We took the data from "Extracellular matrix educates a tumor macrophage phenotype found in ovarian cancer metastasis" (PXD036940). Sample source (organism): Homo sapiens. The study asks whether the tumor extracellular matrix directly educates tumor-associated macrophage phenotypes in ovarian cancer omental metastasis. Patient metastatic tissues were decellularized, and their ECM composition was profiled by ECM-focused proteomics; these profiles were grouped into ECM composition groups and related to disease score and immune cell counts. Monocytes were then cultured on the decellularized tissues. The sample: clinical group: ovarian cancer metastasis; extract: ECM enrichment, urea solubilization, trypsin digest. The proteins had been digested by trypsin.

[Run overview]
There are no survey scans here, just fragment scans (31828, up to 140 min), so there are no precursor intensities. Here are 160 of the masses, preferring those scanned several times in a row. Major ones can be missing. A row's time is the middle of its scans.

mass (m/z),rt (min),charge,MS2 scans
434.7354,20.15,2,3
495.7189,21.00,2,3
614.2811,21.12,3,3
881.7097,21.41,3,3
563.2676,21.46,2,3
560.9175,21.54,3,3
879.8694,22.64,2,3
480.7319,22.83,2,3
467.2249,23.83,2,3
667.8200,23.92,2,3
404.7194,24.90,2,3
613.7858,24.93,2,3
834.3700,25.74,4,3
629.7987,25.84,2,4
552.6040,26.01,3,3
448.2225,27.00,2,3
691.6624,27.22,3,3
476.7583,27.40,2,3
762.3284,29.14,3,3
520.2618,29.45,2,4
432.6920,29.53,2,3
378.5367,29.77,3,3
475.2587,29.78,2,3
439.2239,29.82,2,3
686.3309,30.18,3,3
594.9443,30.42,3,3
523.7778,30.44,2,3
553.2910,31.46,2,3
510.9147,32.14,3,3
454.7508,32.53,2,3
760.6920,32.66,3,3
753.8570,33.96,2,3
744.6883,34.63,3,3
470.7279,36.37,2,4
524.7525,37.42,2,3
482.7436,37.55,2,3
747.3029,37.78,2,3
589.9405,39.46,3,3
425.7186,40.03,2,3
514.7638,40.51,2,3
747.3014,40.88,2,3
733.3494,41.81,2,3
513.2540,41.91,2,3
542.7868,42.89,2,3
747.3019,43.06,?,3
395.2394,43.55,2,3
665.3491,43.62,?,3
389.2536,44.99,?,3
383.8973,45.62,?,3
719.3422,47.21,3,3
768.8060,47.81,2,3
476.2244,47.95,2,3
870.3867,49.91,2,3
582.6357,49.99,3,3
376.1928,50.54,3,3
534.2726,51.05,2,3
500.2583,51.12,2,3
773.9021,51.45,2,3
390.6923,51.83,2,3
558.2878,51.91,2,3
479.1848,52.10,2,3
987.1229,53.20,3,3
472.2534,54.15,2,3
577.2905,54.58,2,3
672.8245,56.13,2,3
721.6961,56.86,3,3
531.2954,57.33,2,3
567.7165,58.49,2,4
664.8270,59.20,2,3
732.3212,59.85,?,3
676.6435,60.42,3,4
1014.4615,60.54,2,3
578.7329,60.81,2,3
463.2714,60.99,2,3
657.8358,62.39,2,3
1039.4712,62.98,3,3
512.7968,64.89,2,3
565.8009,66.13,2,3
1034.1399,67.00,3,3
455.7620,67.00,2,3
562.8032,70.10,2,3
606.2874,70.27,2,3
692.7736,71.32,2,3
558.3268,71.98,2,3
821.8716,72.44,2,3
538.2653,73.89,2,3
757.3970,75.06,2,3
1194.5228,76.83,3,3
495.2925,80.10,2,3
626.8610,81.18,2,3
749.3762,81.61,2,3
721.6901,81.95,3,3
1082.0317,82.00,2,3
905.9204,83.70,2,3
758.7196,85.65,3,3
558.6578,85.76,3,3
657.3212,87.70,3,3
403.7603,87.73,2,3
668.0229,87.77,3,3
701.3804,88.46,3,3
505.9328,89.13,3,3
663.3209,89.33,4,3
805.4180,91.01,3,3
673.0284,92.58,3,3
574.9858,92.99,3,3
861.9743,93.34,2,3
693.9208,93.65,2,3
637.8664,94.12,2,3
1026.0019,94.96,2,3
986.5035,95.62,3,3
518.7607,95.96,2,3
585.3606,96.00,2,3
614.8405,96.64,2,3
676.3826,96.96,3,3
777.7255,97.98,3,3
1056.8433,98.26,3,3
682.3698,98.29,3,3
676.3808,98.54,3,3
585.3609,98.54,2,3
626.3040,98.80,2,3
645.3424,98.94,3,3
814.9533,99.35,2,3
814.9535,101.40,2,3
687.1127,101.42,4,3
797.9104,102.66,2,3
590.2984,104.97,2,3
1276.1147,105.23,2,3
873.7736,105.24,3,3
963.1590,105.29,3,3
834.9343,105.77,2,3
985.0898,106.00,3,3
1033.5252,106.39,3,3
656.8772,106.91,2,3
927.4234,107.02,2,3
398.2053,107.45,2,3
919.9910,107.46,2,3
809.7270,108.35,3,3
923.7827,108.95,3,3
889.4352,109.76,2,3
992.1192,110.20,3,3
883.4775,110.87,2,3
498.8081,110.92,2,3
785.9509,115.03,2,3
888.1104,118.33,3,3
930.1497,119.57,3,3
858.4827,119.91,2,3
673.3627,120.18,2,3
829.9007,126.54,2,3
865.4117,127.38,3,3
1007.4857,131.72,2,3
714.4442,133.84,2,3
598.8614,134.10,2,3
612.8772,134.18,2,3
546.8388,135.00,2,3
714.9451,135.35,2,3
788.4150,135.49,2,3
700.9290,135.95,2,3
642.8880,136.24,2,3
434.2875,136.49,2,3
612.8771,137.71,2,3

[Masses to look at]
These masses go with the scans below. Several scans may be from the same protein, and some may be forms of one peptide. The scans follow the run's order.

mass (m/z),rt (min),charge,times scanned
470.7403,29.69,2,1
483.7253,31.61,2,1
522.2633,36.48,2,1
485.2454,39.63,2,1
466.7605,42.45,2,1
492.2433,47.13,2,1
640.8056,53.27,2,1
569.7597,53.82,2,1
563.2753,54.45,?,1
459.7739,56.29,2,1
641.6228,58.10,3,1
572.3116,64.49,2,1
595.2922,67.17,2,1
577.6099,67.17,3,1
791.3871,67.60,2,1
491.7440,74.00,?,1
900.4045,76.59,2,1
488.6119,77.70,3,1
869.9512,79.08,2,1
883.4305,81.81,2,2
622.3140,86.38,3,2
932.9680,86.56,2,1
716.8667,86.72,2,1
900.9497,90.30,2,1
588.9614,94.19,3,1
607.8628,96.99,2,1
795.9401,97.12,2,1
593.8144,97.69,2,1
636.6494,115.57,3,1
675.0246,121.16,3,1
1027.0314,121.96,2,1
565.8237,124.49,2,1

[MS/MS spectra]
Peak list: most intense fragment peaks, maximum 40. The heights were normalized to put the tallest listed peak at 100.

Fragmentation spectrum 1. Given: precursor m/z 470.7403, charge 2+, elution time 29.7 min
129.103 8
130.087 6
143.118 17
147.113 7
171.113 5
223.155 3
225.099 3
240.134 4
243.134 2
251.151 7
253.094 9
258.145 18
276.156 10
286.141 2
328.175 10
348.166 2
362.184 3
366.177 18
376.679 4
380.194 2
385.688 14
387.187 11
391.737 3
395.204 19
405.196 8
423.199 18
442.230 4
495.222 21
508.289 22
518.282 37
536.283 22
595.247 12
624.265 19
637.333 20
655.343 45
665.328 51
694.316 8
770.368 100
Suggested sequence: GLDHLEEK
Reliability: 0.99
From: Perilipin-1 (PLIN1, O60240)
Peak annotations:
129.103 8 y1-H2O
130.087 6 y1-NH3
143.118 17 a2
147.113 7 y1
171.113 5 b2
223.155 3 internal-HL-CO
225.099 3 internal-DH-CO
240.134 4 unknown
243.134 2 internal-LE
251.151 7 internal-HL
253.094 9 internal-DH
258.145 18 a3
276.156 10 y2
286.141 2 b3
328.175 10 y5++
348.166 2 unknown
362.184 3 internal-HLE-H2O
366.177 18 internal-LDH
376.679 4 y6-H2O++
380.194 2 internal-HLE
385.688 14 y6++
387.187 11 y3-H2O
391.737 3 unknown
395.204 19 a4
405.196 8 y3
423.199 18 b4
442.230 4 y7++
495.222 21 internal-DHLE
508.289 22 a5
518.282 37 y4
536.283 22 b5
595.247 12 unknown
624.265 19 unknown
637.333 20 y5-H2O
655.343 45 y5
665.328 51 b6
694.316 8 unknown
770.368 100 y6

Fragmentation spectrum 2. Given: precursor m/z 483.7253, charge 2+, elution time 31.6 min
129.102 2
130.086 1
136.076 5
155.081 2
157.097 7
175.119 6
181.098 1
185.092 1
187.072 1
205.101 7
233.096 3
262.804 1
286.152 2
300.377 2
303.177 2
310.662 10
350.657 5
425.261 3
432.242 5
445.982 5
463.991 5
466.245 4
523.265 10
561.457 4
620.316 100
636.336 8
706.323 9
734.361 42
Suggested sequence: TMNPGYAGR
Reliability: 0.99
From: Cytoplasmic dynein 1 heavy chain 1 (DYNC1H1, Q14204) (or a close relative)
Peak annotations:
129.102 2 unknown
130.086 1 unknown
136.076 5 immonium Y
155.081 2 internal-PG
157.097 7 unknown
175.119 6 y1
181.098 1 unknown
185.092 1 unknown
187.072 1 unknown
205.101 7 a2
233.096 3 b2
262.804 1 unknown
286.152 2 y3-NH3
300.377 2 unknown
303.177 2 y3
310.662 10 y6++
350.657 5 unknown
425.261 3 unknown
432.242 5 unknown
445.982 5 unknown
463.991 5 unknown
466.245 4 y4
523.265 10 y5
561.457 4 unknown
620.316 100 y6
636.336 8 unknown
706.323 9 unknown
734.361 42 y7

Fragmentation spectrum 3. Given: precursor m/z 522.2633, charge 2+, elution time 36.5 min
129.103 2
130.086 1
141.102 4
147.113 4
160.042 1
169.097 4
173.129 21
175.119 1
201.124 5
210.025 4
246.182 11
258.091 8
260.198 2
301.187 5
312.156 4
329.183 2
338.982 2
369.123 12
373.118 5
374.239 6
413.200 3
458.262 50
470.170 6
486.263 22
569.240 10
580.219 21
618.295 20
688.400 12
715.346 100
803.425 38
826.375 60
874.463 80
Suggested sequence: SIQPC[Carbamidomethyl]PDVK
Reliability: 0.99
From: Transitional endoplasmic reticulum ATPase (VCP, P55072)
Peak annotations:
129.103 2 y1-H2O
130.086 1 y1-NH3
141.102 4 unknown
147.113 4 y1
160.042 1 unknown
169.097 4 unknown
173.129 21 a2
175.119 1 unknown
201.124 5 b2
210.025 4 unknown
246.182 11 y2
258.091 8 internal-PC[Carbamidomethyl]
260.198 2 unknown
301.187 5 a3
312.156 4 b3-NH3
329.183 2 b3
338.982 2 unknown
369.123 12 unknown
373.118 5 internal-C[Carbamidomethyl]PD
374.239 6 unknown
413.200 3 y7-H2O++
458.262 50 y4
470.170 6 internal-PC[Carbamidomethyl]PD
486.263 22 unknown
569.240 10 b5-NH3
580.219 21 unknown
618.295 20 y5
688.400 12 unknown
715.346 100 y6
803.425 38 unknown
826.375 60 y7-NH3
874.463 80 unknown

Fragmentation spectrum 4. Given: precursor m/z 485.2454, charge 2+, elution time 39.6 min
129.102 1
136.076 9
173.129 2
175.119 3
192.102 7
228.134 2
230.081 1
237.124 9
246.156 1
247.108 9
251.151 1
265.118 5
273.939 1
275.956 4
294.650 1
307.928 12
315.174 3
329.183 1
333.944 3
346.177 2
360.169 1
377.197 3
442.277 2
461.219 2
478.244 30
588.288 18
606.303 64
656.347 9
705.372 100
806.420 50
Suggested sequence: YTVQTMAR
Reliability: 0.99
From: Perilipin-1 (PLIN1, O60240)
Peak annotations:
129.102 1 unknown
136.076 9 immonium Y
173.129 2 unknown
175.119 3 y1
192.102 7 unknown
228.134 2 internal-VQ
230.081 1 unknown
237.124 9 a2
246.156 1 y2
247.108 9 b2-H2O
251.151 1 unknown
265.118 5 b2
273.939 1 unknown
275.956 4 unknown
294.650 1 y5-H2O++
307.928 12 unknown
315.174 3 unknown
329.183 1 internal-TVQ
333.944 3 unknown
346.177 2 b3-H2O
360.169 1 y3-NH3
377.197 3 y3
442.277 2 unknown
461.219 2 y4-NH3
478.244 30 y4
588.288 18 y5-H2O
606.303 64 y5
656.347 9 unknown
705.372 100 y6
806.420 50 y7

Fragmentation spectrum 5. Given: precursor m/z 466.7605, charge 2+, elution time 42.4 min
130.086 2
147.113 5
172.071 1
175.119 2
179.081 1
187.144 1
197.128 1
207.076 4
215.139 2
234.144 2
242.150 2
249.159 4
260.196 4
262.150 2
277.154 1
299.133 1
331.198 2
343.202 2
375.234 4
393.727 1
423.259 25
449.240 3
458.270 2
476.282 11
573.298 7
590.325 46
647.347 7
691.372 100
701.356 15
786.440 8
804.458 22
Suggested sequence: GALTNTLSR
Reliability: 0.99
From: Perilipin-1 (PLIN1, O60240)
Peak annotations:
130.086 2 unknown
147.113 5 unknown
172.071 1 unknown
175.119 2 y1
179.081 1 unknown
187.144 1 internal-LT-CO
197.128 1 internal-LT-H2O
207.076 4 unknown
215.139 2 internal-LT
234.144 2 unknown
242.150 2 b3
249.159 4 unknown
260.196 4 unknown
262.150 2 y2
277.154 1 unknown
299.133 1 unknown
331.198 2 unknown
343.202 2 unknown
375.234 4 y3
393.727 1 y7-H2O++
423.259 25 unknown
449.240 3 unknown
458.270 2 y4-H2O
476.282 11 y4
573.298 7 y5-NH3
590.325 46 y5
647.347 7 unknown
691.372 100 y6
701.356 15 unknown
786.440 8 y7-H2O
804.458 22 y7

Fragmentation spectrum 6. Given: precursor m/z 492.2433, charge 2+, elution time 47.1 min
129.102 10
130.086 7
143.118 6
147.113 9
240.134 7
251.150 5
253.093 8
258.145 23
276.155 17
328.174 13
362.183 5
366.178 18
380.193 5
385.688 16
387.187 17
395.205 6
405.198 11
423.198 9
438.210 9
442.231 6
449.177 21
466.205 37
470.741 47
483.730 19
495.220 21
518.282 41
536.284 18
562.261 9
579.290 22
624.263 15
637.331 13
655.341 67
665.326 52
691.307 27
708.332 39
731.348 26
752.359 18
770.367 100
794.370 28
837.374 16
Relative to scan 1, this peptide measures about 43.01 Da heavier. Recurring here: that scan's y2, y3, y4, y5, y5++, y6, y6++ and y7++. Shifted by that mass: that scan's b4 to 466.205, b5 to 579.290, b6 to 708.332.
Suggested sequence: [Carbamyl]-GLDHLEEK
Reliability: 0.90
From: Perilipin-1 (PLIN1, O60240)
Peak annotations:
129.102 10 y1-H2O
130.086 7 y1-NH3
143.118 6 unknown
147.113 9 y1
240.134 7 unknown
251.150 5 internal-HL
253.093 8 internal-DH
258.145 23 y2-H2O
276.155 17 y2
328.174 13 y5++
362.183 5 internal-HLE-H2O
366.178 18 internal-LDH
380.193 5 internal-HLE
385.688 16 y6++
387.187 17 y3-H2O
395.205 6 unknown
405.198 11 y3
423.198 9 unknown
438.210 9 a4
442.231 6 y7++
449.177 21 unknown
466.205 37 b4
470.741 47 unknown
483.730 19 precursor-NH3++
495.220 21 internal-DHLE
518.282 41 y4
536.284 18 unknown
562.261 9 unknown
579.290 22 b5
624.263 15 unknown
637.331 13 y5-H2O
655.341 67 y5
665.326 52 unknown
691.307 27 unknown
708.332 39 b6
731.348 26 unknown
752.359 18 y6-H2O
770.367 100 y6
794.370 28 unknown
837.374 16 b7

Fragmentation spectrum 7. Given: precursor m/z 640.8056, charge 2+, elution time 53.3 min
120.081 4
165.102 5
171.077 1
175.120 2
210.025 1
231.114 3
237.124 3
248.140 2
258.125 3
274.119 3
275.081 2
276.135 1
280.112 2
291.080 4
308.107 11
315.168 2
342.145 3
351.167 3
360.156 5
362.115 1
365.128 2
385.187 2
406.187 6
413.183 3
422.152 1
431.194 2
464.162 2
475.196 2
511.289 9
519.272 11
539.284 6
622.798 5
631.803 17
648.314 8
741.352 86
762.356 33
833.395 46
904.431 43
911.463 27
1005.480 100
Suggested sequence: QFTAANELAC[Carbamidomethyl]R
Reliability: 0.99
From: Perilipin-1 (PLIN1, O60240)
Peak annotations:
120.081 4 immonium F
165.102 5 unknown
171.077 1 unknown
175.120 2 y1
210.025 1 unknown
231.114 3 unknown
237.124 3 unknown
248.140 2 a2
258.125 3 b2-H2O
274.119 3 unknown
275.081 2 unknown
276.135 1 b2
280.112 2 unknown
291.080 4 unknown
308.107 11 unknown
315.168 2 unknown
342.145 3 unknown
351.167 3 unknown
360.156 5 b3-NH3
362.115 1 unknown
365.128 2 unknown
385.187 2 unknown
406.187 6 y3
413.183 3 unknown
422.152 1 unknown
431.194 2 b4-NH3
464.162 2 unknown
475.196 2 unknown
511.289 9 unknown
519.272 11 y4
539.284 6 unknown
622.798 5 unknown
631.803 17 precursor-H2O++
648.314 8 y5
741.352 86 unknown
762.356 33 unknown
833.395 46 y7
904.431 43 y8
911.463 27 unknown
1005.480 100 y9

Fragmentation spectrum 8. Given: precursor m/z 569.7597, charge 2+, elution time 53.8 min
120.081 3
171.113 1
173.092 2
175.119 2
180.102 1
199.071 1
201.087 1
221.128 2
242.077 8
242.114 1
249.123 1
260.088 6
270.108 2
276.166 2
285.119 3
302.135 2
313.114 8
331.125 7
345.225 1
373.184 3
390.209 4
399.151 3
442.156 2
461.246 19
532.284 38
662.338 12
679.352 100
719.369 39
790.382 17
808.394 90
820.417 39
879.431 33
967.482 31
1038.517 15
Suggested sequence: [Carbamyl]-DTAEFAANTR
Reliability: 0.80
From: Perilipin-1 (PLIN1, O60240), if the peptide is right
Peak annotations:
120.081 3 immonium F
171.113 1 unknown
173.092 2 internal-TA
175.119 2 y1
180.102 1 unknown
199.071 1 unknown
201.087 1 internal-AE
221.128 2 unknown
242.077 8 b2-H2O
242.114 1 unknown
249.123 1 unknown
260.088 6 b2
270.108 2 unknown
276.166 2 y2
285.119 3 unknown
302.135 2 internal-TAE
313.114 8 b3-H2O
331.125 7 b3
345.225 1 unknown
373.184 3 y3-NH3
390.209 4 y3
399.151 3 unknown
442.156 2 b4-H2O
461.246 19 y4
532.284 38 y5
662.338 12 unknown
679.352 100 y6
719.369 39 unknown
790.382 17 y7-H2O
808.394 90 y7
820.417 39 unknown
879.431 33 y8
967.482 31 unknown
1038.517 15 unknown

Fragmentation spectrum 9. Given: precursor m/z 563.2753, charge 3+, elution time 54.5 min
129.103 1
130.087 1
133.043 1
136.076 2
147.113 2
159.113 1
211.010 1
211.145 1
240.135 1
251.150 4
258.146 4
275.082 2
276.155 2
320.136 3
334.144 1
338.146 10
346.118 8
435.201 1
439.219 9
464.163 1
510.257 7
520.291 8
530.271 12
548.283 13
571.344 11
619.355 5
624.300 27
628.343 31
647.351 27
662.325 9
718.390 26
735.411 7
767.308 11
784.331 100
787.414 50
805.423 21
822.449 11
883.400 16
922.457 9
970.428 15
Suggested sequence: EAHPLVASVC[Carbamidomethyl]NAYEK
Reliability: 0.99
From: Perilipin-1 (PLIN1, O60240)
Peak annotations:
129.103 1 y1-H2O
130.087 1 y1-NH3
133.043 1 immonium C(cam)
136.076 2 immonium Y
147.113 2 y1
159.113 1 unknown
211.010 1 unknown
211.145 1 internal-PL
240.135 1 unknown
251.150 4 unknown
258.146 4 y2-H2O
275.082 2 internal-C[Carbamidomethyl]N
276.155 2 y2
320.136 3 b3-H2O
334.144 1 unknown
338.146 10 b3
346.118 8 internal-C[Carbamidomethyl]NA
435.201 1 b4
439.219 9 y3
464.163 1 unknown
510.257 7 y4
520.291 8 a5
530.271 12 b5-H2O
548.283 13 b5
571.344 11 unknown
619.355 5 a6
624.300 27 y5
628.343 31 unknown
647.351 27 b6
662.325 9 unknown
718.390 26 b7
735.411 7 unknown
767.308 11 y6-NH3
784.331 100 y6
787.414 50 b8-H2O
805.423 21 b8
822.449 11 unknown
883.400 16 y7
922.457 9 unknown
970.428 15 y8

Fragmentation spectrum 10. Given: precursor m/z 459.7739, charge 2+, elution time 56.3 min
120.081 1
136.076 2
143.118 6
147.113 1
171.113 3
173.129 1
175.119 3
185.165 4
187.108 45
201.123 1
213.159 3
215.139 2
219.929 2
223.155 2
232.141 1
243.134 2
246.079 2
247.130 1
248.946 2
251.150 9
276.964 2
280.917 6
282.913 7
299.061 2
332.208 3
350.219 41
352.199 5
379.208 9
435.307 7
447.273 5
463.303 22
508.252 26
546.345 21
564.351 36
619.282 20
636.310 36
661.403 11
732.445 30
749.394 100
Suggested sequence: VLHLTPAPA
Reliability: 0.99
From: Perilipin-1 (PLIN1, O60240)
Peak annotations:
120.081 1 unknown
136.076 2 unknown
143.118 6 unknown
147.113 1 unknown
171.113 3 unknown
173.129 1 unknown
175.119 3 unknown
185.165 4 a2
187.108 45 y2
201.123 1 unknown
213.159 3 b2
215.139 2 internal-LT
219.929 2 unknown
223.155 2 internal-LH-CO
232.141 1 unknown
243.134 2 unknown
246.079 2 unknown
247.130 1 unknown
248.946 2 unknown
251.150 9 internal-LH
276.964 2 unknown
280.917 6 unknown
282.913 7 unknown
299.061 2 unknown
332.208 3 b3-H2O
350.219 41 b3
352.199 5 internal-HLT
379.208 9 unknown
435.307 7 a4
447.273 5 unknown
463.303 22 b4
508.252 26 unknown
546.345 21 b5-H2O
564.351 36 b5
619.282 20 unknown
636.310 36 unknown
661.403 11 b6
732.445 30 b7
749.394 100 unknown

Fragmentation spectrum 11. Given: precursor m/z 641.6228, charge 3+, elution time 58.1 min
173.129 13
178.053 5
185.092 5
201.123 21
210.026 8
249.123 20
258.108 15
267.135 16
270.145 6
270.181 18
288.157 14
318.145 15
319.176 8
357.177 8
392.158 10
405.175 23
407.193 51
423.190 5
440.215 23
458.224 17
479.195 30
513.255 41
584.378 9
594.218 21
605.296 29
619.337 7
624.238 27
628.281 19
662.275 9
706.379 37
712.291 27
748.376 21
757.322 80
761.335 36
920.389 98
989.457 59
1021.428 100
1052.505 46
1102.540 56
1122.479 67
Suggested sequence: GVLMVGN[Deamidated]ETTYEDGHGSR
Reliability: 0.90
From: Choline transporter-like protein 2 (SLC44A2, Q8IWA5)
Peak annotations:
173.129 13 unknown
178.053 5 unknown
185.092 5 unknown
201.123 21 unknown
210.026 8 unknown
249.123 20 unknown
258.108 15 unknown
267.135 16 unknown
270.145 6 unknown
270.181 18 b3
288.157 14 unknown
318.145 15 unknown
319.176 8 y3
357.177 8 unknown
392.158 10 unknown
405.175 23 unknown
407.193 51 unknown
423.190 5 unknown
440.215 23 unknown
458.224 17 unknown
479.195 30 unknown
513.255 41 y5
584.378 9 unknown
594.218 21 unknown
605.296 29 unknown
619.337 7 unknown
624.238 27 unknown
628.281 19 y6
662.275 9 unknown
706.379 37 unknown
712.291 27 y13++
748.376 21 unknown
757.322 80 y7
761.335 36 unknown
920.389 98 y8
989.457 59 unknown
1021.428 100 y9
1052.505 46 unknown
1102.540 56 unknown
1122.479 67 y10

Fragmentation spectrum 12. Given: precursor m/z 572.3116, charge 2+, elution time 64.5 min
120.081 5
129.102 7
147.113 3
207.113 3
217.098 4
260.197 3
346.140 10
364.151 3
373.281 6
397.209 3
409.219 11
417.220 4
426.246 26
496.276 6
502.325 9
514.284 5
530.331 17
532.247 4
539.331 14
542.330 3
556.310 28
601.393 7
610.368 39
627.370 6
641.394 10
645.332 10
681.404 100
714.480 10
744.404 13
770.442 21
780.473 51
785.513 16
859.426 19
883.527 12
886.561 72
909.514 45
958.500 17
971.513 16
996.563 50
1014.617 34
Suggested sequence: FSEVAALPGPR
Reliability: 0.99
From: Perilipin-1 (PLIN1, O60240)
Peak annotations:
120.081 5 immonium F
129.102 7 unknown
147.113 3 unknown
207.113 3 a2
217.098 4 b2-H2O
260.197 3 unknown
346.140 10 b3-H2O
364.151 3 b3
373.281 6 unknown
397.209 3 unknown
409.219 11 y4-NH3
417.220 4 unknown
426.246 26 y4
496.276 6 unknown
502.325 9 unknown
514.284 5 unknown
530.331 17 unknown
532.247 4 unknown
539.331 14 y5
542.330 3 unknown
556.310 28 unknown
601.393 7 unknown
610.368 39 y6
627.370 6 unknown
641.394 10 unknown
645.332 10 unknown
681.404 100 y7
714.480 10 unknown
744.404 13 unknown
770.442 21 unknown
780.473 51 y8
785.513 16 unknown
859.426 19 unknown
883.527 12 unknown
886.561 72 unknown
909.514 45 y9
958.500 17 unknown
971.513 16 unknown
996.563 50 unknown
1014.617 34 unknown

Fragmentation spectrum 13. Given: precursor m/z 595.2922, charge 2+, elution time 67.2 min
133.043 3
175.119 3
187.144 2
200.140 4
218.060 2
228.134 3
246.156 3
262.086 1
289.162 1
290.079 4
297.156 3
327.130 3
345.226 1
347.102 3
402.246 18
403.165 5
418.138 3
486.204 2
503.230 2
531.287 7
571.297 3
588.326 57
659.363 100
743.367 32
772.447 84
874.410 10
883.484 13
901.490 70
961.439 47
Suggested sequence: AGC[Carbamidomethyl]ELAWGVAR
Reliability: 0.99
From: Perilipin-1 (PLIN1, O60240)
Peak annotations:
133.043 3 immonium C(cam)
175.119 3 y1
187.144 2 unknown
200.140 4 unknown
218.060 2 internal-GC[Carbamidomethyl]
228.134 3 internal-GVA
246.156 3 y2
262.086 1 internal-C[Carbamidomethyl]E-CO
289.162 1 unknown
290.079 4 internal-C[Carbamidomethyl]E
297.156 3 unknown
327.130 3 unknown
345.226 1 y3
347.102 3 internal-GC[Carbamidomethyl]E
402.246 18 y4
403.165 5 internal-C[Carbamidomethyl]EL
418.138 3 b4
486.204 2 unknown
503.230 2 unknown
531.287 7 unknown
571.297 3 y5-NH3
588.326 57 y5
659.363 100 y6
743.367 32 unknown
772.447 84 y7
874.410 10 unknown
883.484 13 y8-H2O
901.490 70 y8
961.439 47 unknown

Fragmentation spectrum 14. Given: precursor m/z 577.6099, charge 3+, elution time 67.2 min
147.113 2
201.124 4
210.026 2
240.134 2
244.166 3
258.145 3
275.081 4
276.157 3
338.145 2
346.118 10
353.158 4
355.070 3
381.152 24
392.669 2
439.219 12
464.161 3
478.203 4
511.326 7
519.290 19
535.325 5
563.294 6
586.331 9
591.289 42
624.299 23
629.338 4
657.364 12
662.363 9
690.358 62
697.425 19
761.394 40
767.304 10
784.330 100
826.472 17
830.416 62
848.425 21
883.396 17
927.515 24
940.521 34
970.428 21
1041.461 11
Relative to scan 9, this peptide measures about 43.00 Da heavier. The peaks in common include that scan's y1, y2, y3, y5, y6, y7 and y8. Shifted by that mass: that scan's b3 to 381.152, b4 to 478.203, b5 to 591.289, b6 to 690.358, b7 to 761.394.
Suggested sequence: [Carbamyl]-EAHPLVASVC[Carbamidomethyl]NAYEK
Reliability: 0.85
From: Perilipin-1 (PLIN1, O60240)
Peak annotations:
147.113 2 y1
201.124 4 unknown
210.026 2 unknown
240.134 2 unknown
244.166 3 unknown
258.145 3 y2-H2O
275.081 4 internal-C[Carbamidomethyl]N
276.157 3 y2
338.145 2 unknown
346.118 10 internal-C[Carbamidomethyl]NA
353.158 4 a3
355.070 3 unknown
381.152 24 b3
392.669 2 y6++
439.219 12 y3
464.161 3 unknown
478.203 4 b4
511.326 7 unknown
519.290 19 unknown
535.325 5 unknown
563.294 6 a5
586.331 9 unknown
591.289 42 b5
624.299 23 y5
629.338 4 unknown
657.364 12 unknown
662.363 9 a6
690.358 62 b6
697.425 19 unknown
761.394 40 b7
767.304 10 y6-NH3
784.330 100 y6
826.472 17 unknown
830.416 62 b8-H2O
848.425 21 b8
883.396 17 y7
927.515 24 unknown
940.521 34 unknown
970.428 21 y8
1041.461 11 y9

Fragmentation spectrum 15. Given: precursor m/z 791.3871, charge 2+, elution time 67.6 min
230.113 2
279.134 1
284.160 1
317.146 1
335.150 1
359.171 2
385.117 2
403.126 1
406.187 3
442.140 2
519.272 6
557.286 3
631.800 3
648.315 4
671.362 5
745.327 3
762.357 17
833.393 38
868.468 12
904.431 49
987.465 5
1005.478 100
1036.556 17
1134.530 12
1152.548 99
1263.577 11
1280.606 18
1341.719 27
Against scan 7, this peptide measures about 301.16 Da heavier. The peaks in common include scan 7's y3, y4, y5, y7, y8 and y9.
Suggested sequence: LSTQFTAANELAC[Carbamidomethyl]R
Reliability: 0.99
From: Perilipin-1 (PLIN1, O60240)
Peak annotations:
230.113 2 internal-TQ
279.134 1 unknown
284.160 1 b3-H2O
317.146 1 internal-STQ
335.150 1 y2
359.171 2 unknown
385.117 2 unknown
403.126 1 unknown
406.187 3 y3
442.140 2 unknown
519.272 6 y4
557.286 3 unknown
631.800 3 y11-H2O++
648.315 4 y5
671.362 5 unknown
745.327 3 y6-NH3
762.357 17 y6
833.393 38 y7
868.468 12 unknown
904.431 49 y8
987.465 5 y9-H2O
1005.478 100 y9
1036.556 17 unknown
1134.530 12 y10-H2O
1152.548 99 y10
1263.577 11 y11-NH3
1280.606 18 y11
1341.719 27 unknown

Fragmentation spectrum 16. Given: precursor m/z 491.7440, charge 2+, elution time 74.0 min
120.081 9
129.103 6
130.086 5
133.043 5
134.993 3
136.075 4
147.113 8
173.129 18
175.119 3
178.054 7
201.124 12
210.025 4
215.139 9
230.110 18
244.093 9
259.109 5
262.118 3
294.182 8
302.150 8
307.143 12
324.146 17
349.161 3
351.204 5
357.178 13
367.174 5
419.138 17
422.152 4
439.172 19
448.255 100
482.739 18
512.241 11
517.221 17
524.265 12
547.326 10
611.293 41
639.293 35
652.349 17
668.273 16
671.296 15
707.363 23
Suggested sequence: QFC[Carbamidomethyl]VPGFK
Reliability: 0.99
From: Choline transporter-like protein 2 (SLC44A2, Q8IWA5)
Peak annotations:
120.081 9 immonium F
129.103 6 y1-H2O
130.086 5 y1-NH3
133.043 5 immonium C(cam)
134.993 3 unknown
136.075 4 unknown
147.113 8 y1
173.129 18 unknown
175.119 3 unknown
178.054 7 unknown
201.124 12 unknown
210.025 4 unknown
215.139 9 unknown
230.110 18 unknown
244.093 9 unknown
259.109 5 b2-NH3
262.118 3 unknown
294.182 8 y2
302.150 8 internal-PGF
307.143 12 unknown
324.146 17 unknown
349.161 3 unknown
351.204 5 y3
357.178 13 unknown
367.174 5 unknown
419.138 17 b3-NH3
422.152 4 unknown
439.172 19 unknown
448.255 100 y4
482.739 18 precursor-H2O++
512.241 11 unknown
517.221 17 b4-H2O
524.265 12 unknown
547.326 10 y5
611.293 41 unknown
639.293 35 unknown
652.349 17 unknown
668.273 16 unknown
671.296 15 b6-H2O
707.363 23 y6

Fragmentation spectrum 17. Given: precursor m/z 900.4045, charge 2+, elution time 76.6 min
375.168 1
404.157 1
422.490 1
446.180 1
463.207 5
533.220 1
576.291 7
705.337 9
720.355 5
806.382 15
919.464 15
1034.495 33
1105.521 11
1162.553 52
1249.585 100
Suggested sequence: MTNGFSGADLTEIC[Carbamidomethyl]QR
Reliability: 0.99
From: Transitional endoplasmic reticulum ATPase (VCP, P55072)
Peak annotations:
375.168 1 unknown
404.157 1 b4
422.490 1 unknown
446.180 1 y3-NH3
463.207 5 y3
533.220 1 b5-H2O
576.291 7 y4
705.337 9 y5
720.355 5 unknown
806.382 15 y6
919.464 15 y7
1034.495 33 y8
1105.521 11 y9
1162.553 52 y10
1249.585 100 y11

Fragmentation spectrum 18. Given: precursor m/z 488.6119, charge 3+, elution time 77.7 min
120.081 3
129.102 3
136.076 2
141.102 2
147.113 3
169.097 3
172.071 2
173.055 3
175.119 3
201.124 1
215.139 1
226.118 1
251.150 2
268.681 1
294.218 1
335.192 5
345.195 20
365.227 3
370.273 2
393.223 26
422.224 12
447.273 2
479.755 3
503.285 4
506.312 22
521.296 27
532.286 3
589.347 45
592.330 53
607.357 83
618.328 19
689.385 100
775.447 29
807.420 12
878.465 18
Suggested sequence: [Carbamyl]-VLHLTPAPAVSSTK
Reliability: 0.90
From: Perilipin-1 (PLIN1, O60240)
Peak annotations:
120.081 3 unknown
129.102 3 y1-H2O
136.076 2 unknown
141.102 2 internal-PA-CO
147.113 3 y1
169.097 3 internal-PA
172.071 2 unknown
173.055 3 unknown
175.119 3 unknown
201.124 1 unknown
215.139 1 internal-LT
226.118 1 unknown
251.150 2 internal-LH
268.681 1 unknown
294.218 1 unknown
335.192 5 y3
345.195 20 y7++
365.227 3 a3
370.273 2 unknown
393.223 26 b3
422.224 12 y4
447.273 2 unknown
479.755 3 unknown
503.285 4 y5-H2O
506.312 22 b4
521.296 27 y5
532.286 3 unknown
589.347 45 b5-H2O
592.330 53 y6
607.357 83 b5
618.328 19 unknown
689.385 100 y7
775.447 29 b7
807.420 12 unknown
878.465 18 unknown

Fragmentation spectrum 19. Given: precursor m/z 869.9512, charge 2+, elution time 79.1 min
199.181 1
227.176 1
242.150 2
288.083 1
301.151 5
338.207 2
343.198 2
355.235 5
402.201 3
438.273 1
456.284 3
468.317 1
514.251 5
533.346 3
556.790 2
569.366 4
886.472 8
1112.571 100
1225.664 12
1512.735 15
Suggested sequence: LLDGDLPEQENVLQR
Reliability: 0.90
From: Perilipin-1 (PLIN1, O60240)
Peak annotations:
199.181 1 a2
227.176 1 b2
242.150 2 internal-LQ
288.083 1 internal-DGD
301.151 5 unknown
338.207 2 unknown
343.198 2 unknown
355.235 5 unknown
402.201 3 unknown
438.273 1 unknown
456.284 3 unknown
468.317 1 unknown
514.251 5 b5
533.346 3 unknown
556.790 2 y9++
569.366 4 unknown
886.472 8 y7
1112.571 100 y9
1225.664 12 y10
1512.735 15 y13

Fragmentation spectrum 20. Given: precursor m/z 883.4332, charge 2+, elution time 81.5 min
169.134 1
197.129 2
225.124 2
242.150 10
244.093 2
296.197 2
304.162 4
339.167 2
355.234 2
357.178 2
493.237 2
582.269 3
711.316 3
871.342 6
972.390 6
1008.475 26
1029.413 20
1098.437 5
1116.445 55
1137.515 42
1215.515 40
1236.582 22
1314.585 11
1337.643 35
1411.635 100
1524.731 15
Suggested sequence: LQLPVVSGTC[Carbamidomethyl]EC[Carbamidomethyl]FQK
Reliability: 0.99
From: Perilipin-1 (PLIN1, O60240)
Peak annotations:
169.134 1 internal-PV-CO
197.129 2 internal-PV
225.124 2 b2-NH3
242.150 10 b2
244.093 2 unknown
296.197 2 internal-PVV
304.162 4 unknown
339.167 2 unknown
355.234 2 b3
357.178 2 unknown
493.237 2 unknown
582.269 3 y4
711.316 3 y5
871.342 6 y6
972.390 6 y7
1008.475 26 unknown
1029.413 20 y8
1098.437 5 y9-H2O
1116.445 55 y9
1137.515 42 unknown
1215.515 40 y10
1236.582 22 unknown
1314.585 11 y11
1337.643 35 unknown
1411.635 100 y12
1524.731 15 y13

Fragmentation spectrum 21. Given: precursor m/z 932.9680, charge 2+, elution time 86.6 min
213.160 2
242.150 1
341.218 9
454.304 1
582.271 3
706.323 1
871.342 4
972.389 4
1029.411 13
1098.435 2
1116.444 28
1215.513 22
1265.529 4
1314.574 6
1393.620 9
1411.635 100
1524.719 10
Against scan 20, this peptide measures about 99.07 Da heavier. Recurring here: that scan's y6, y7, y8, y9, y10, y11, y12 and y13. Moved by the same mass: scan 20's b2 to 341.218 (b3 here), b3 to 454.304 (b4 here).
Suggested sequence: VLQLPVVSGTC[Carbamidomethyl]EC[Carbamidomethyl]FQK
Reliability: 0.99
From: Perilipin-1 (PLIN1, O60240)
Peak annotations:
213.160 2 b2
242.150 1 internal-LQ
341.218 9 b3
454.304 1 b4
582.271 3 y4
706.323 1 y12++
871.342 4 y6
972.389 4 y7
1029.411 13 y8
1098.435 2 y9-H2O
1116.444 28 y9
1215.513 22 y10
1265.529 4 unknown
1314.574 6 y11
1393.620 9 y12-H2O
1411.635 100 y12
1524.719 10 y13

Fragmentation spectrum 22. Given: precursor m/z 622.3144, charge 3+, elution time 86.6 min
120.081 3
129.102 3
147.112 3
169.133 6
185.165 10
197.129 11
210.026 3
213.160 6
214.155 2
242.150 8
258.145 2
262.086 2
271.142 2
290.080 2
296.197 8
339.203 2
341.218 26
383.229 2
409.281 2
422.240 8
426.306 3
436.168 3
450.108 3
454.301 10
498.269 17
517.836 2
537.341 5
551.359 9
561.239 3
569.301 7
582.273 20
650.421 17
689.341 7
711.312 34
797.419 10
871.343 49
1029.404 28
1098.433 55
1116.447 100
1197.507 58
Same neutral mass as scan 21, in a different charge state and at about the same time. The peaks in common include that scan's b2, b3, b4, y4, y6, y8 and y9.
Suggested sequence: VLQLPVVSGTC[Carbamidomethyl]EC[Carbamidomethyl]FQK
Reliability: 0.99
From: Perilipin-1 (PLIN1, O60240)
Peak annotations:
120.081 3 immonium F
129.102 3 y1-H2O
147.112 3 y1
169.133 6 internal-PV-CO
185.165 10 a2
197.129 11 internal-PV
210.026 3 unknown
213.160 6 b2
214.155 2 internal-LQ-CO
242.150 8 internal-LQ
258.145 2 y2-NH3
262.086 2 internal-TC[Carbamidomethyl]
271.142 2 unknown
290.080 2 internal-C[Carbamidomethyl]E
296.197 8 internal-PVV
339.203 2 internal-QLP
341.218 26 b3
383.229 2 internal-PVVS
409.281 2 internal-LPVV
422.240 8 y3
426.306 3 a4
436.168 3 y6++
450.108 3 internal-C[Carbamidomethyl]EC[Carbamidomethyl]
454.301 10 b4
498.269 17 unknown
517.836 2 unknown
537.341 5 unknown
551.359 9 b5
561.239 3 unknown
569.301 7 unknown
582.273 20 y4
650.421 17 b6
689.341 7 unknown
711.312 34 y5
797.419 10 unknown
871.343 49 y6
1029.404 28 y8
1098.433 55 y9-H2O
1116.447 100 y9
1197.507 58 y10-H2O

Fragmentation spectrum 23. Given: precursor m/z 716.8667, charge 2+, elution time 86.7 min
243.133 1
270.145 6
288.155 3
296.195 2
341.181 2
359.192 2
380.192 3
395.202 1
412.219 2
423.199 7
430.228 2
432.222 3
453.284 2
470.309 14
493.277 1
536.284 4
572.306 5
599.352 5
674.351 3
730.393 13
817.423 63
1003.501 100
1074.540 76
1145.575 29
Suggested sequence: SSLAAWSMEPVVR
Reliability: 0.99
From: Perilipin-1 (PLIN1, O60240)
Peak annotations:
243.133 1 unknown
270.145 6 b3-H2O
288.155 3 b3
296.195 2 internal-PVV
341.181 2 b4-H2O
359.192 2 b4
380.192 3 unknown
395.202 1 unknown
412.219 2 b5-H2O
423.199 7 unknown
430.228 2 b5
432.222 3 unknown
453.284 2 y4-NH3
470.309 14 y4
493.277 1 unknown
536.284 4 unknown
572.306 5 unknown
599.352 5 y5
674.351 3 unknown
730.393 13 y6
817.423 63 y7
1003.501 100 y8
1074.540 76 y9
1145.575 29 y10

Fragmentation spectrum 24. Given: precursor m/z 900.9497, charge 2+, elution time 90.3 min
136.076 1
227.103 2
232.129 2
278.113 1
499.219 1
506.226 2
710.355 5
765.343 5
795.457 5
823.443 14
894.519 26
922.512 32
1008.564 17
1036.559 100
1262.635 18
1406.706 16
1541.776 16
Suggested sequence: RVYGSFLVNPESGYNV
Reliability: 0.90
From: Actin-related protein 2/3 complex subunit 2 (ARPC2, O15144)
Peak annotations:
136.076 1 immonium Y
227.103 2 internal-PE
232.129 2 y2
278.113 1 internal-YN
499.219 1 unknown
506.226 2 unknown
710.355 5 b6
765.343 5 y7
795.457 5 unknown
823.443 14 b7
894.519 26 a8
922.512 32 b8
1008.564 17 a9
1036.559 100 b9
1262.635 18 b11
1406.706 16 b13
1541.776 16 unknown

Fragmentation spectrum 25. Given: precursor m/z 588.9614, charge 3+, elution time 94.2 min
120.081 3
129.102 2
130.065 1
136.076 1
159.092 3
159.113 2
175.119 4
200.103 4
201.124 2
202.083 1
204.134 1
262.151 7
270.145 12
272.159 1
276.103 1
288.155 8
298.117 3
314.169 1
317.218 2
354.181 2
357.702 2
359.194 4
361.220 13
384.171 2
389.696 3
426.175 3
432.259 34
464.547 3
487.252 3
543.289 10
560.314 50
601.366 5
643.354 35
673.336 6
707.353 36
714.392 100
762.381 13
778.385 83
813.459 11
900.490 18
Suggested sequence: SSLAQWGASVAM[Oxidation]QAVSR
Reliability: 0.99
From: Perilipin-1 (PLIN1, O60240)
Peak annotations:
120.081 3 unknown
129.102 2 unknown
130.065 1 unknown
136.076 1 unknown
159.092 3 immonium W
159.113 2 unknown
175.119 4 y1
200.103 4 internal-AQ
201.124 2 internal-SL
202.083 1 unknown
204.134 1 unknown
262.151 7 y2
270.145 12 b3-H2O
272.159 1 internal-SLA
276.103 1 internal-M[Oxidation]Q
288.155 8 b3
298.117 3 unknown
314.169 1 unknown
317.218 2 unknown
354.181 2 y6++
357.702 2 y7-CH4SO++
359.194 4 b4
361.220 13 y3
384.171 2 unknown
389.696 3 y7++
426.175 3 unknown
432.259 34 y4
464.547 3 unknown
487.252 3 b5
543.289 10 y5-NH3
560.314 50 y5
601.366 5 unknown
643.354 35 y6-CH4SO
673.336 6 b6
707.353 36 y6
714.392 100 y7-CH4SO
762.381 13 unknown
778.385 83 y7
813.459 11 y8-CH4SO
900.490 18 y9-CH4SO

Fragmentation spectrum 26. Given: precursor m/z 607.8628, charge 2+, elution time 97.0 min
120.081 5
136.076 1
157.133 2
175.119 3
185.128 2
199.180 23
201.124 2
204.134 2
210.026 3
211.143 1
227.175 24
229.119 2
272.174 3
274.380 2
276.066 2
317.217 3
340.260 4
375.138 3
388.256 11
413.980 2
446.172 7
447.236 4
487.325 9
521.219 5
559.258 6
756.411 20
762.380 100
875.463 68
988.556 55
Suggested sequence: LLLIC[Carbamidomethyl]DVALGK
Reliability: 0.99
From: Protein mono-ADP-ribosyltransferase PARP4 (PARP4, Q9UKK3)
Peak annotations:
120.081 5 unknown
136.076 1 unknown
157.133 2 internal-AL-CO
175.119 3 unknown
185.128 2 internal-AL
199.180 23 a2
201.124 2 unknown
204.134 2 y2
210.026 3 unknown
211.143 1 unknown
227.175 24 b2
229.119 2 unknown
272.174 3 unknown
274.380 2 unknown
276.066 2 internal-C[Carbamidomethyl]D
317.217 3 y3
340.260 4 b3
375.138 3 unknown
388.256 11 y4
413.980 2 unknown
446.172 7 internal-C[Carbamidomethyl]DVA
447.236 4 unknown
487.325 9 y5
521.219 5 unknown
559.258 6 unknown
756.411 20 unknown
762.380 100 y7
875.463 68 y8
988.556 55 y9

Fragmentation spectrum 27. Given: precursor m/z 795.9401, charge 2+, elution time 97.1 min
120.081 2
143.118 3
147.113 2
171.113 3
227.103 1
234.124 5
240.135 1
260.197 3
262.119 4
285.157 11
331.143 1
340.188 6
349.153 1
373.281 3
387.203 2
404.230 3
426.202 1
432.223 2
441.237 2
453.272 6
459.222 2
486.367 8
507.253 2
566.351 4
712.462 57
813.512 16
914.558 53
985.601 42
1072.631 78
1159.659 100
Suggested sequence: GLNFSSATTPELLLK
Reliability: 0.99
From: Cytoplasmic dynein 1 heavy chain 1 (DYNC1H1, Q14204)
Peak annotations:
120.081 2 immonium F
143.118 3 a2
147.113 2 y1
171.113 3 b2
227.103 1 internal-PE
234.124 5 internal-NF-CO
240.135 1 unknown
260.197 3 y2
262.119 4 internal-NF
285.157 11 b3
331.143 1 internal-NFS-H2O
340.188 6 internal-PEL
349.153 1 internal-NFS
373.281 3 y3
387.203 2 unknown
404.230 3 a4
426.202 1 unknown
432.223 2 b4
441.237 2 internal-TPEL
453.272 6 internal-PELL
459.222 2 unknown
486.367 8 y4
507.253 2 unknown
566.351 4 unknown
712.462 57 y6
813.512 16 y7
914.558 53 y8
985.601 42 y9
1072.631 78 y10
1159.659 100 y11

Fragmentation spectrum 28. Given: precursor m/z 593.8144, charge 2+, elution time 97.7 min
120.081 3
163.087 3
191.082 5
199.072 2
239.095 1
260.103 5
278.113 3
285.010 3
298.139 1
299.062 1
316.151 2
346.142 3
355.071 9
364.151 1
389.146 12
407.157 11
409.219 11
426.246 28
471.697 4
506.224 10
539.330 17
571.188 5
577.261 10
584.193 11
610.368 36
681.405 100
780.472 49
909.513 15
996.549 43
Relative to scan 12, this peptide measures about 43.01 Da heavier. Shared peaks include that scan's y4, y5, y6, y7, y8 and y9. Moved by the same mass: scan 12's b3 to 407.157.
Suggested sequence: [Carbamyl]-FSEVAALPGPR
Reliability: 0.85
From: Perilipin-1 (PLIN1, O60240)
Peak annotations:
120.081 3 immonium F
163.087 3 a1
191.082 5 b1
199.072 2 unknown
239.095 1 unknown
260.103 5 b2-H2O
278.113 3 b2
285.010 3 unknown
298.139 1 internal-SEV-H2O
299.062 1 unknown
316.151 2 internal-SEV
346.142 3 unknown
355.071 9 unknown
364.151 1 unknown
389.146 12 b3-H2O
407.157 11 b3
409.219 11 y4-NH3
426.246 28 y4
471.697 4 unknown
506.224 10 b4
539.330 17 y5
571.188 5 unknown
577.261 10 b5
584.193 11 unknown
610.368 36 y6
681.405 100 y7
780.472 49 y8
909.513 15 y9
996.549 43 y10

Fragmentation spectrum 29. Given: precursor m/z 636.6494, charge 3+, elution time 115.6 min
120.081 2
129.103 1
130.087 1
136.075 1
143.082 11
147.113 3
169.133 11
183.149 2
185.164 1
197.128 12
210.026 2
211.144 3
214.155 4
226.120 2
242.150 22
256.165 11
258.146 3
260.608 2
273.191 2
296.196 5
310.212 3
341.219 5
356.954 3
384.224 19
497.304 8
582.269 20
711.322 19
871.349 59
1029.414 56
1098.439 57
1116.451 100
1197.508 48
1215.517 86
Compared with scan 21, this peptide measures about 43.00 Da heavier. The peaks in common include that scan's y4, y6, y8, y9 and y10. Shifted by that mass: that scan's b2 to 256.165, b3 to 384.224, b4 to 497.304.
Suggested sequence: [Carbamyl]-VLQLPVVSGTC[Carbamidomethyl]EC[Carbamidomethyl]FQK
Reliability: 0.75
From: Perilipin-1 (PLIN1, O60240), if the peptide is right
Peak annotations:
120.081 2 immonium F
129.103 1 y1-H2O
130.087 1 y1-NH3
136.075 1 unknown
143.082 11 b1
147.113 3 y1
169.133 11 internal-PV-CO
183.149 2 internal-LP-CO
185.164 1 unknown
197.128 12 internal-PV
210.026 2 unknown
211.144 3 internal-LP
214.155 4 internal-LQ-CO
226.120 2 unknown
242.150 22 internal-LQ
256.165 11 b2
258.146 3 y2-NH3
260.608 2 unknown
273.191 2 unknown
296.196 5 internal-PVV
310.212 3 internal-LPV
341.219 5 unknown
356.954 3 unknown
384.224 19 b3
497.304 8 b4
582.269 20 y4
711.322 19 y5
871.349 59 y6
1029.414 56 y8
1098.439 57 y9-H2O
1116.451 100 y9
1197.508 48 y10-H2O
1215.517 86 y10

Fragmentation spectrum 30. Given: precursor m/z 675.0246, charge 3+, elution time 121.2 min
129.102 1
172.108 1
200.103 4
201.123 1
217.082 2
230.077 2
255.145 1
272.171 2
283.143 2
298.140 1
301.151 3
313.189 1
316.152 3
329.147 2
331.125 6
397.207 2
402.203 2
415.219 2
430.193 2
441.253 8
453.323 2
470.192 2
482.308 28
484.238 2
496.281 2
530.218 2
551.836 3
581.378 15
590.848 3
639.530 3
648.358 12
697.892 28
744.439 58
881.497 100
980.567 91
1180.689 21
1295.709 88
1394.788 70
Suggested sequence: [Carbamyl]-GVTDNVVDTVVHYVPLPR
Reliability: 0.85
From: Perilipin-1 (PLIN1, O60240)
Peak annotations:
129.102 1 unknown
172.108 1 a2
200.103 4 b2
201.123 1 internal-VT
217.082 2 internal-TD
230.077 2 internal-DN
255.145 1 y2-NH3
272.171 2 y2
283.143 2 b3-H2O
298.140 1 internal-VTD-H2O
301.151 3 b3
313.189 1 internal-NVV
316.152 3 internal-VTD
329.147 2 internal-DNV
331.125 6 internal-TDN
397.207 2 unknown
402.203 2 unknown
415.219 2 internal-VVDT
430.193 2 internal-VTDN
441.253 8 y7++
453.323 2 unknown
470.192 2 unknown
482.308 28 y4
484.238 2 unknown
496.281 2 unknown
530.218 2 b5
551.836 3 unknown
581.378 15 y5
590.848 3 y10++
639.530 3 unknown
648.358 12 y11++
697.892 28 y12++
744.439 58 y6
881.497 100 y7
980.567 91 y8
1180.689 21 y10
1295.709 88 y11
1394.788 70 y12

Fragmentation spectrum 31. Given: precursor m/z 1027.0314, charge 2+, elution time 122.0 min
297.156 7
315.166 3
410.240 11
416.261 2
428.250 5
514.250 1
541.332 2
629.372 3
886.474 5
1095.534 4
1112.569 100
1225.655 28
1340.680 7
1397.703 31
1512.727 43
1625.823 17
Relative to scan 19, this peptide measures about 314.16 Da heavier. Recurring here: scan 19's y7, y9, y10 and y13. Shifted by that mass: that scan's b2 to 541.332 (b5 here).
Suggested sequence: [Carbamyl]-GLTLLDGDLPEQENVLQR
Reliability: 0.80
From: Perilipin-1 (PLIN1, O60240), if the peptide is right
Peak annotations:
297.156 7 b3-H2O
315.166 3 b3
410.240 11 b4-H2O
416.261 2 y3
428.250 5 b4
514.250 1 unknown
541.332 2 b5
629.372 3 y5
886.474 5 y7
1095.534 4 y9-NH3
1112.569 100 y9
1225.655 28 y10
1340.680 7 y11
1397.703 31 y12
1512.727 43 y13
1625.823 17 y14

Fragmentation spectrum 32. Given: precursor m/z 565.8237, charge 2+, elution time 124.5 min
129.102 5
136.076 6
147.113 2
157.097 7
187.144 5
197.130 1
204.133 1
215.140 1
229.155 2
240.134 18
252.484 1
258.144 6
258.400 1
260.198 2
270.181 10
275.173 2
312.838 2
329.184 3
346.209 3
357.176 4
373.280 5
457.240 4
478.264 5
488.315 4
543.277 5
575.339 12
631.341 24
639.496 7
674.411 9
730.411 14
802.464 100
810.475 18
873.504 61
Suggested sequence: [Carbamyl]-TLAGAVSDLLK
Reliability: 0.85
From: Talin-2 (TLN2, Q9Y4G6)
Peak annotations:
129.102 5 y1-H2O
136.076 6 unknown
147.113 2 y1
157.097 7 unknown
187.144 5 unknown
197.130 1 unknown
204.133 1 unknown
215.140 1 unknown
229.155 2 unknown
240.134 18 b2-H2O
252.484 1 unknown
258.144 6 b2
258.400 1 unknown
260.198 2 y2
270.181 10 unknown
275.173 2 unknown
312.838 2 unknown
329.184 3 b3
346.209 3 unknown
357.176 4 unknown
373.280 5 y3
457.240 4 b5
478.264 5 unknown
488.315 4 y4
543.277 5 unknown
575.339 12 y5
631.341 24 unknown
639.496 7 unknown
674.411 9 y6
730.411 14 unknown
802.464 100 y8
810.475 18 unknown
873.504 61 y9

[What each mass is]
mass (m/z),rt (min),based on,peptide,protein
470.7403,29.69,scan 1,GLDHLEEK,PLIN1
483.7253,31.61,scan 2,TMNPGYAGR,DYNC1H1 (or a close relative)
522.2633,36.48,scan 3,SIQPC[Carbamidomethyl]PDVK,VCP
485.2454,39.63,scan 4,YTVQTMAR,PLIN1
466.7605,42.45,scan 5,GALTNTLSR,PLIN1
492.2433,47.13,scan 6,[Carbamyl]-GLDHLEEK,PLIN1
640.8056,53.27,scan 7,QFTAANELAC[Carbamidomethyl]R,PLIN1
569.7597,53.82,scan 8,[Carbamyl]-DTAEFAANTR (uncertain),"PLIN1, if the peptide is right"
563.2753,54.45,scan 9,EAHPLVASVC[Carbamidomethyl]NAYEK,PLIN1
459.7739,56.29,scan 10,VLHLTPAPA,PLIN1
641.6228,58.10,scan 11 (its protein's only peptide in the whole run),GVLMVGN[Deamidated]ETTYEDGHGSR,SLC44A2 (rests on one peptide)
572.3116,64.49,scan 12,FSEVAALPGPR,PLIN1
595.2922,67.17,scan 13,AGC[Carbamidomethyl]ELAWGVAR,PLIN1
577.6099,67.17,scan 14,[Carbamyl]-EAHPLVASVC[Carbamidomethyl]NAYEK,PLIN1
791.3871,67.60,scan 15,LSTQFTAANELAC[Carbamidomethyl]R,PLIN1
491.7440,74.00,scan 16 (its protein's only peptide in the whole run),QFC[Carbamidomethyl]VPGFK,SLC44A2 (rests on one peptide)
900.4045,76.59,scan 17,MTNGFSGADLTEIC[Carbamidomethyl]QR,VCP
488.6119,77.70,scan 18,[Carbamyl]-VLHLTPAPAVSSTK,PLIN1
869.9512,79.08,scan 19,LLDGDLPEQENVLQR,PLIN1
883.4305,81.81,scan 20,LQLPVVSGTC[Carbamidomethyl]EC[Carbamidomethyl]FQK,PLIN1
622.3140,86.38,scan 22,VLQLPVVSGTC[Carbamidomethyl]EC[Carbamidomethyl]FQK,PLIN1
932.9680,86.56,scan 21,VLQLPVVSGTC[Carbamidomethyl]EC[Carbamidomethyl]FQK,PLIN1
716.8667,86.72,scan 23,SSLAAWSMEPVVR,PLIN1
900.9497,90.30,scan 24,RVYGSFLVNPESGYNV,ARPC2
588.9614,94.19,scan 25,SSLAQWGASVAM[Oxidation]QAVSR,PLIN1
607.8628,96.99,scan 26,LLLIC[Carbamidomethyl]DVALGK,PARP4
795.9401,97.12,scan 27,GLNFSSATTPELLLK,DYNC1H1
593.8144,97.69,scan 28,[Carbamyl]-FSEVAALPGPR,PLIN1
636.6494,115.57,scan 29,[Carbamyl]-VLQLPVVSGTC[Carbamidomethyl]EC[Carbamidomethyl]FQK (uncertain),"PLIN1, if the peptide is right"
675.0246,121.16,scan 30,[Carbamyl]-GVTDNVVDTVVHYVPLPR,PLIN1
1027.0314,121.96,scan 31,[Carbamyl]-GLTLLDGDLPEQENVLQR (uncertain),"PLIN1, if the peptide is right"
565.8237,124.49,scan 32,[Carbamyl]-TLAGAVSDLLK,TLN2

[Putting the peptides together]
- Scans 1, 4, 5, 6, 7, 9, 10, 12, 13, 14, 15, 18, 19, 20, 21, 22, 23, 25, 28 and 30: 16 peptides of Perilipin-1 (PLIN1, O60240). These scans cover residues 9-39, 46-60, 66-78, 80-101, 148-158, 223-239, 258-274, 319-329, 364-377 and 389-406 of its 522 residues. Scans 8, 29 and 31 may belong here too.
- Scans 2 and 27: 2 peptides of Cytoplasmic dynein 1 heavy chain 1 (DYNC1H1, Q14204). These scans cover residues 2017-2025 and 2619-2633 of its 4646 residues. 1 of the peptides could also come from a close relative.
- Scans 3 and 17: 2 peptides of Transitional endoplasmic reticulum ATPase (VCP, P55072). These scans cover residues 101-109 and 678-693 of its 806 residues.
- Scans 11 and 16: 2 peptides of Choline transporter-like protein 2 (SLC44A2, Q8IWA5). These scans cover residues 137-144 and 181-198 of its 706 residues.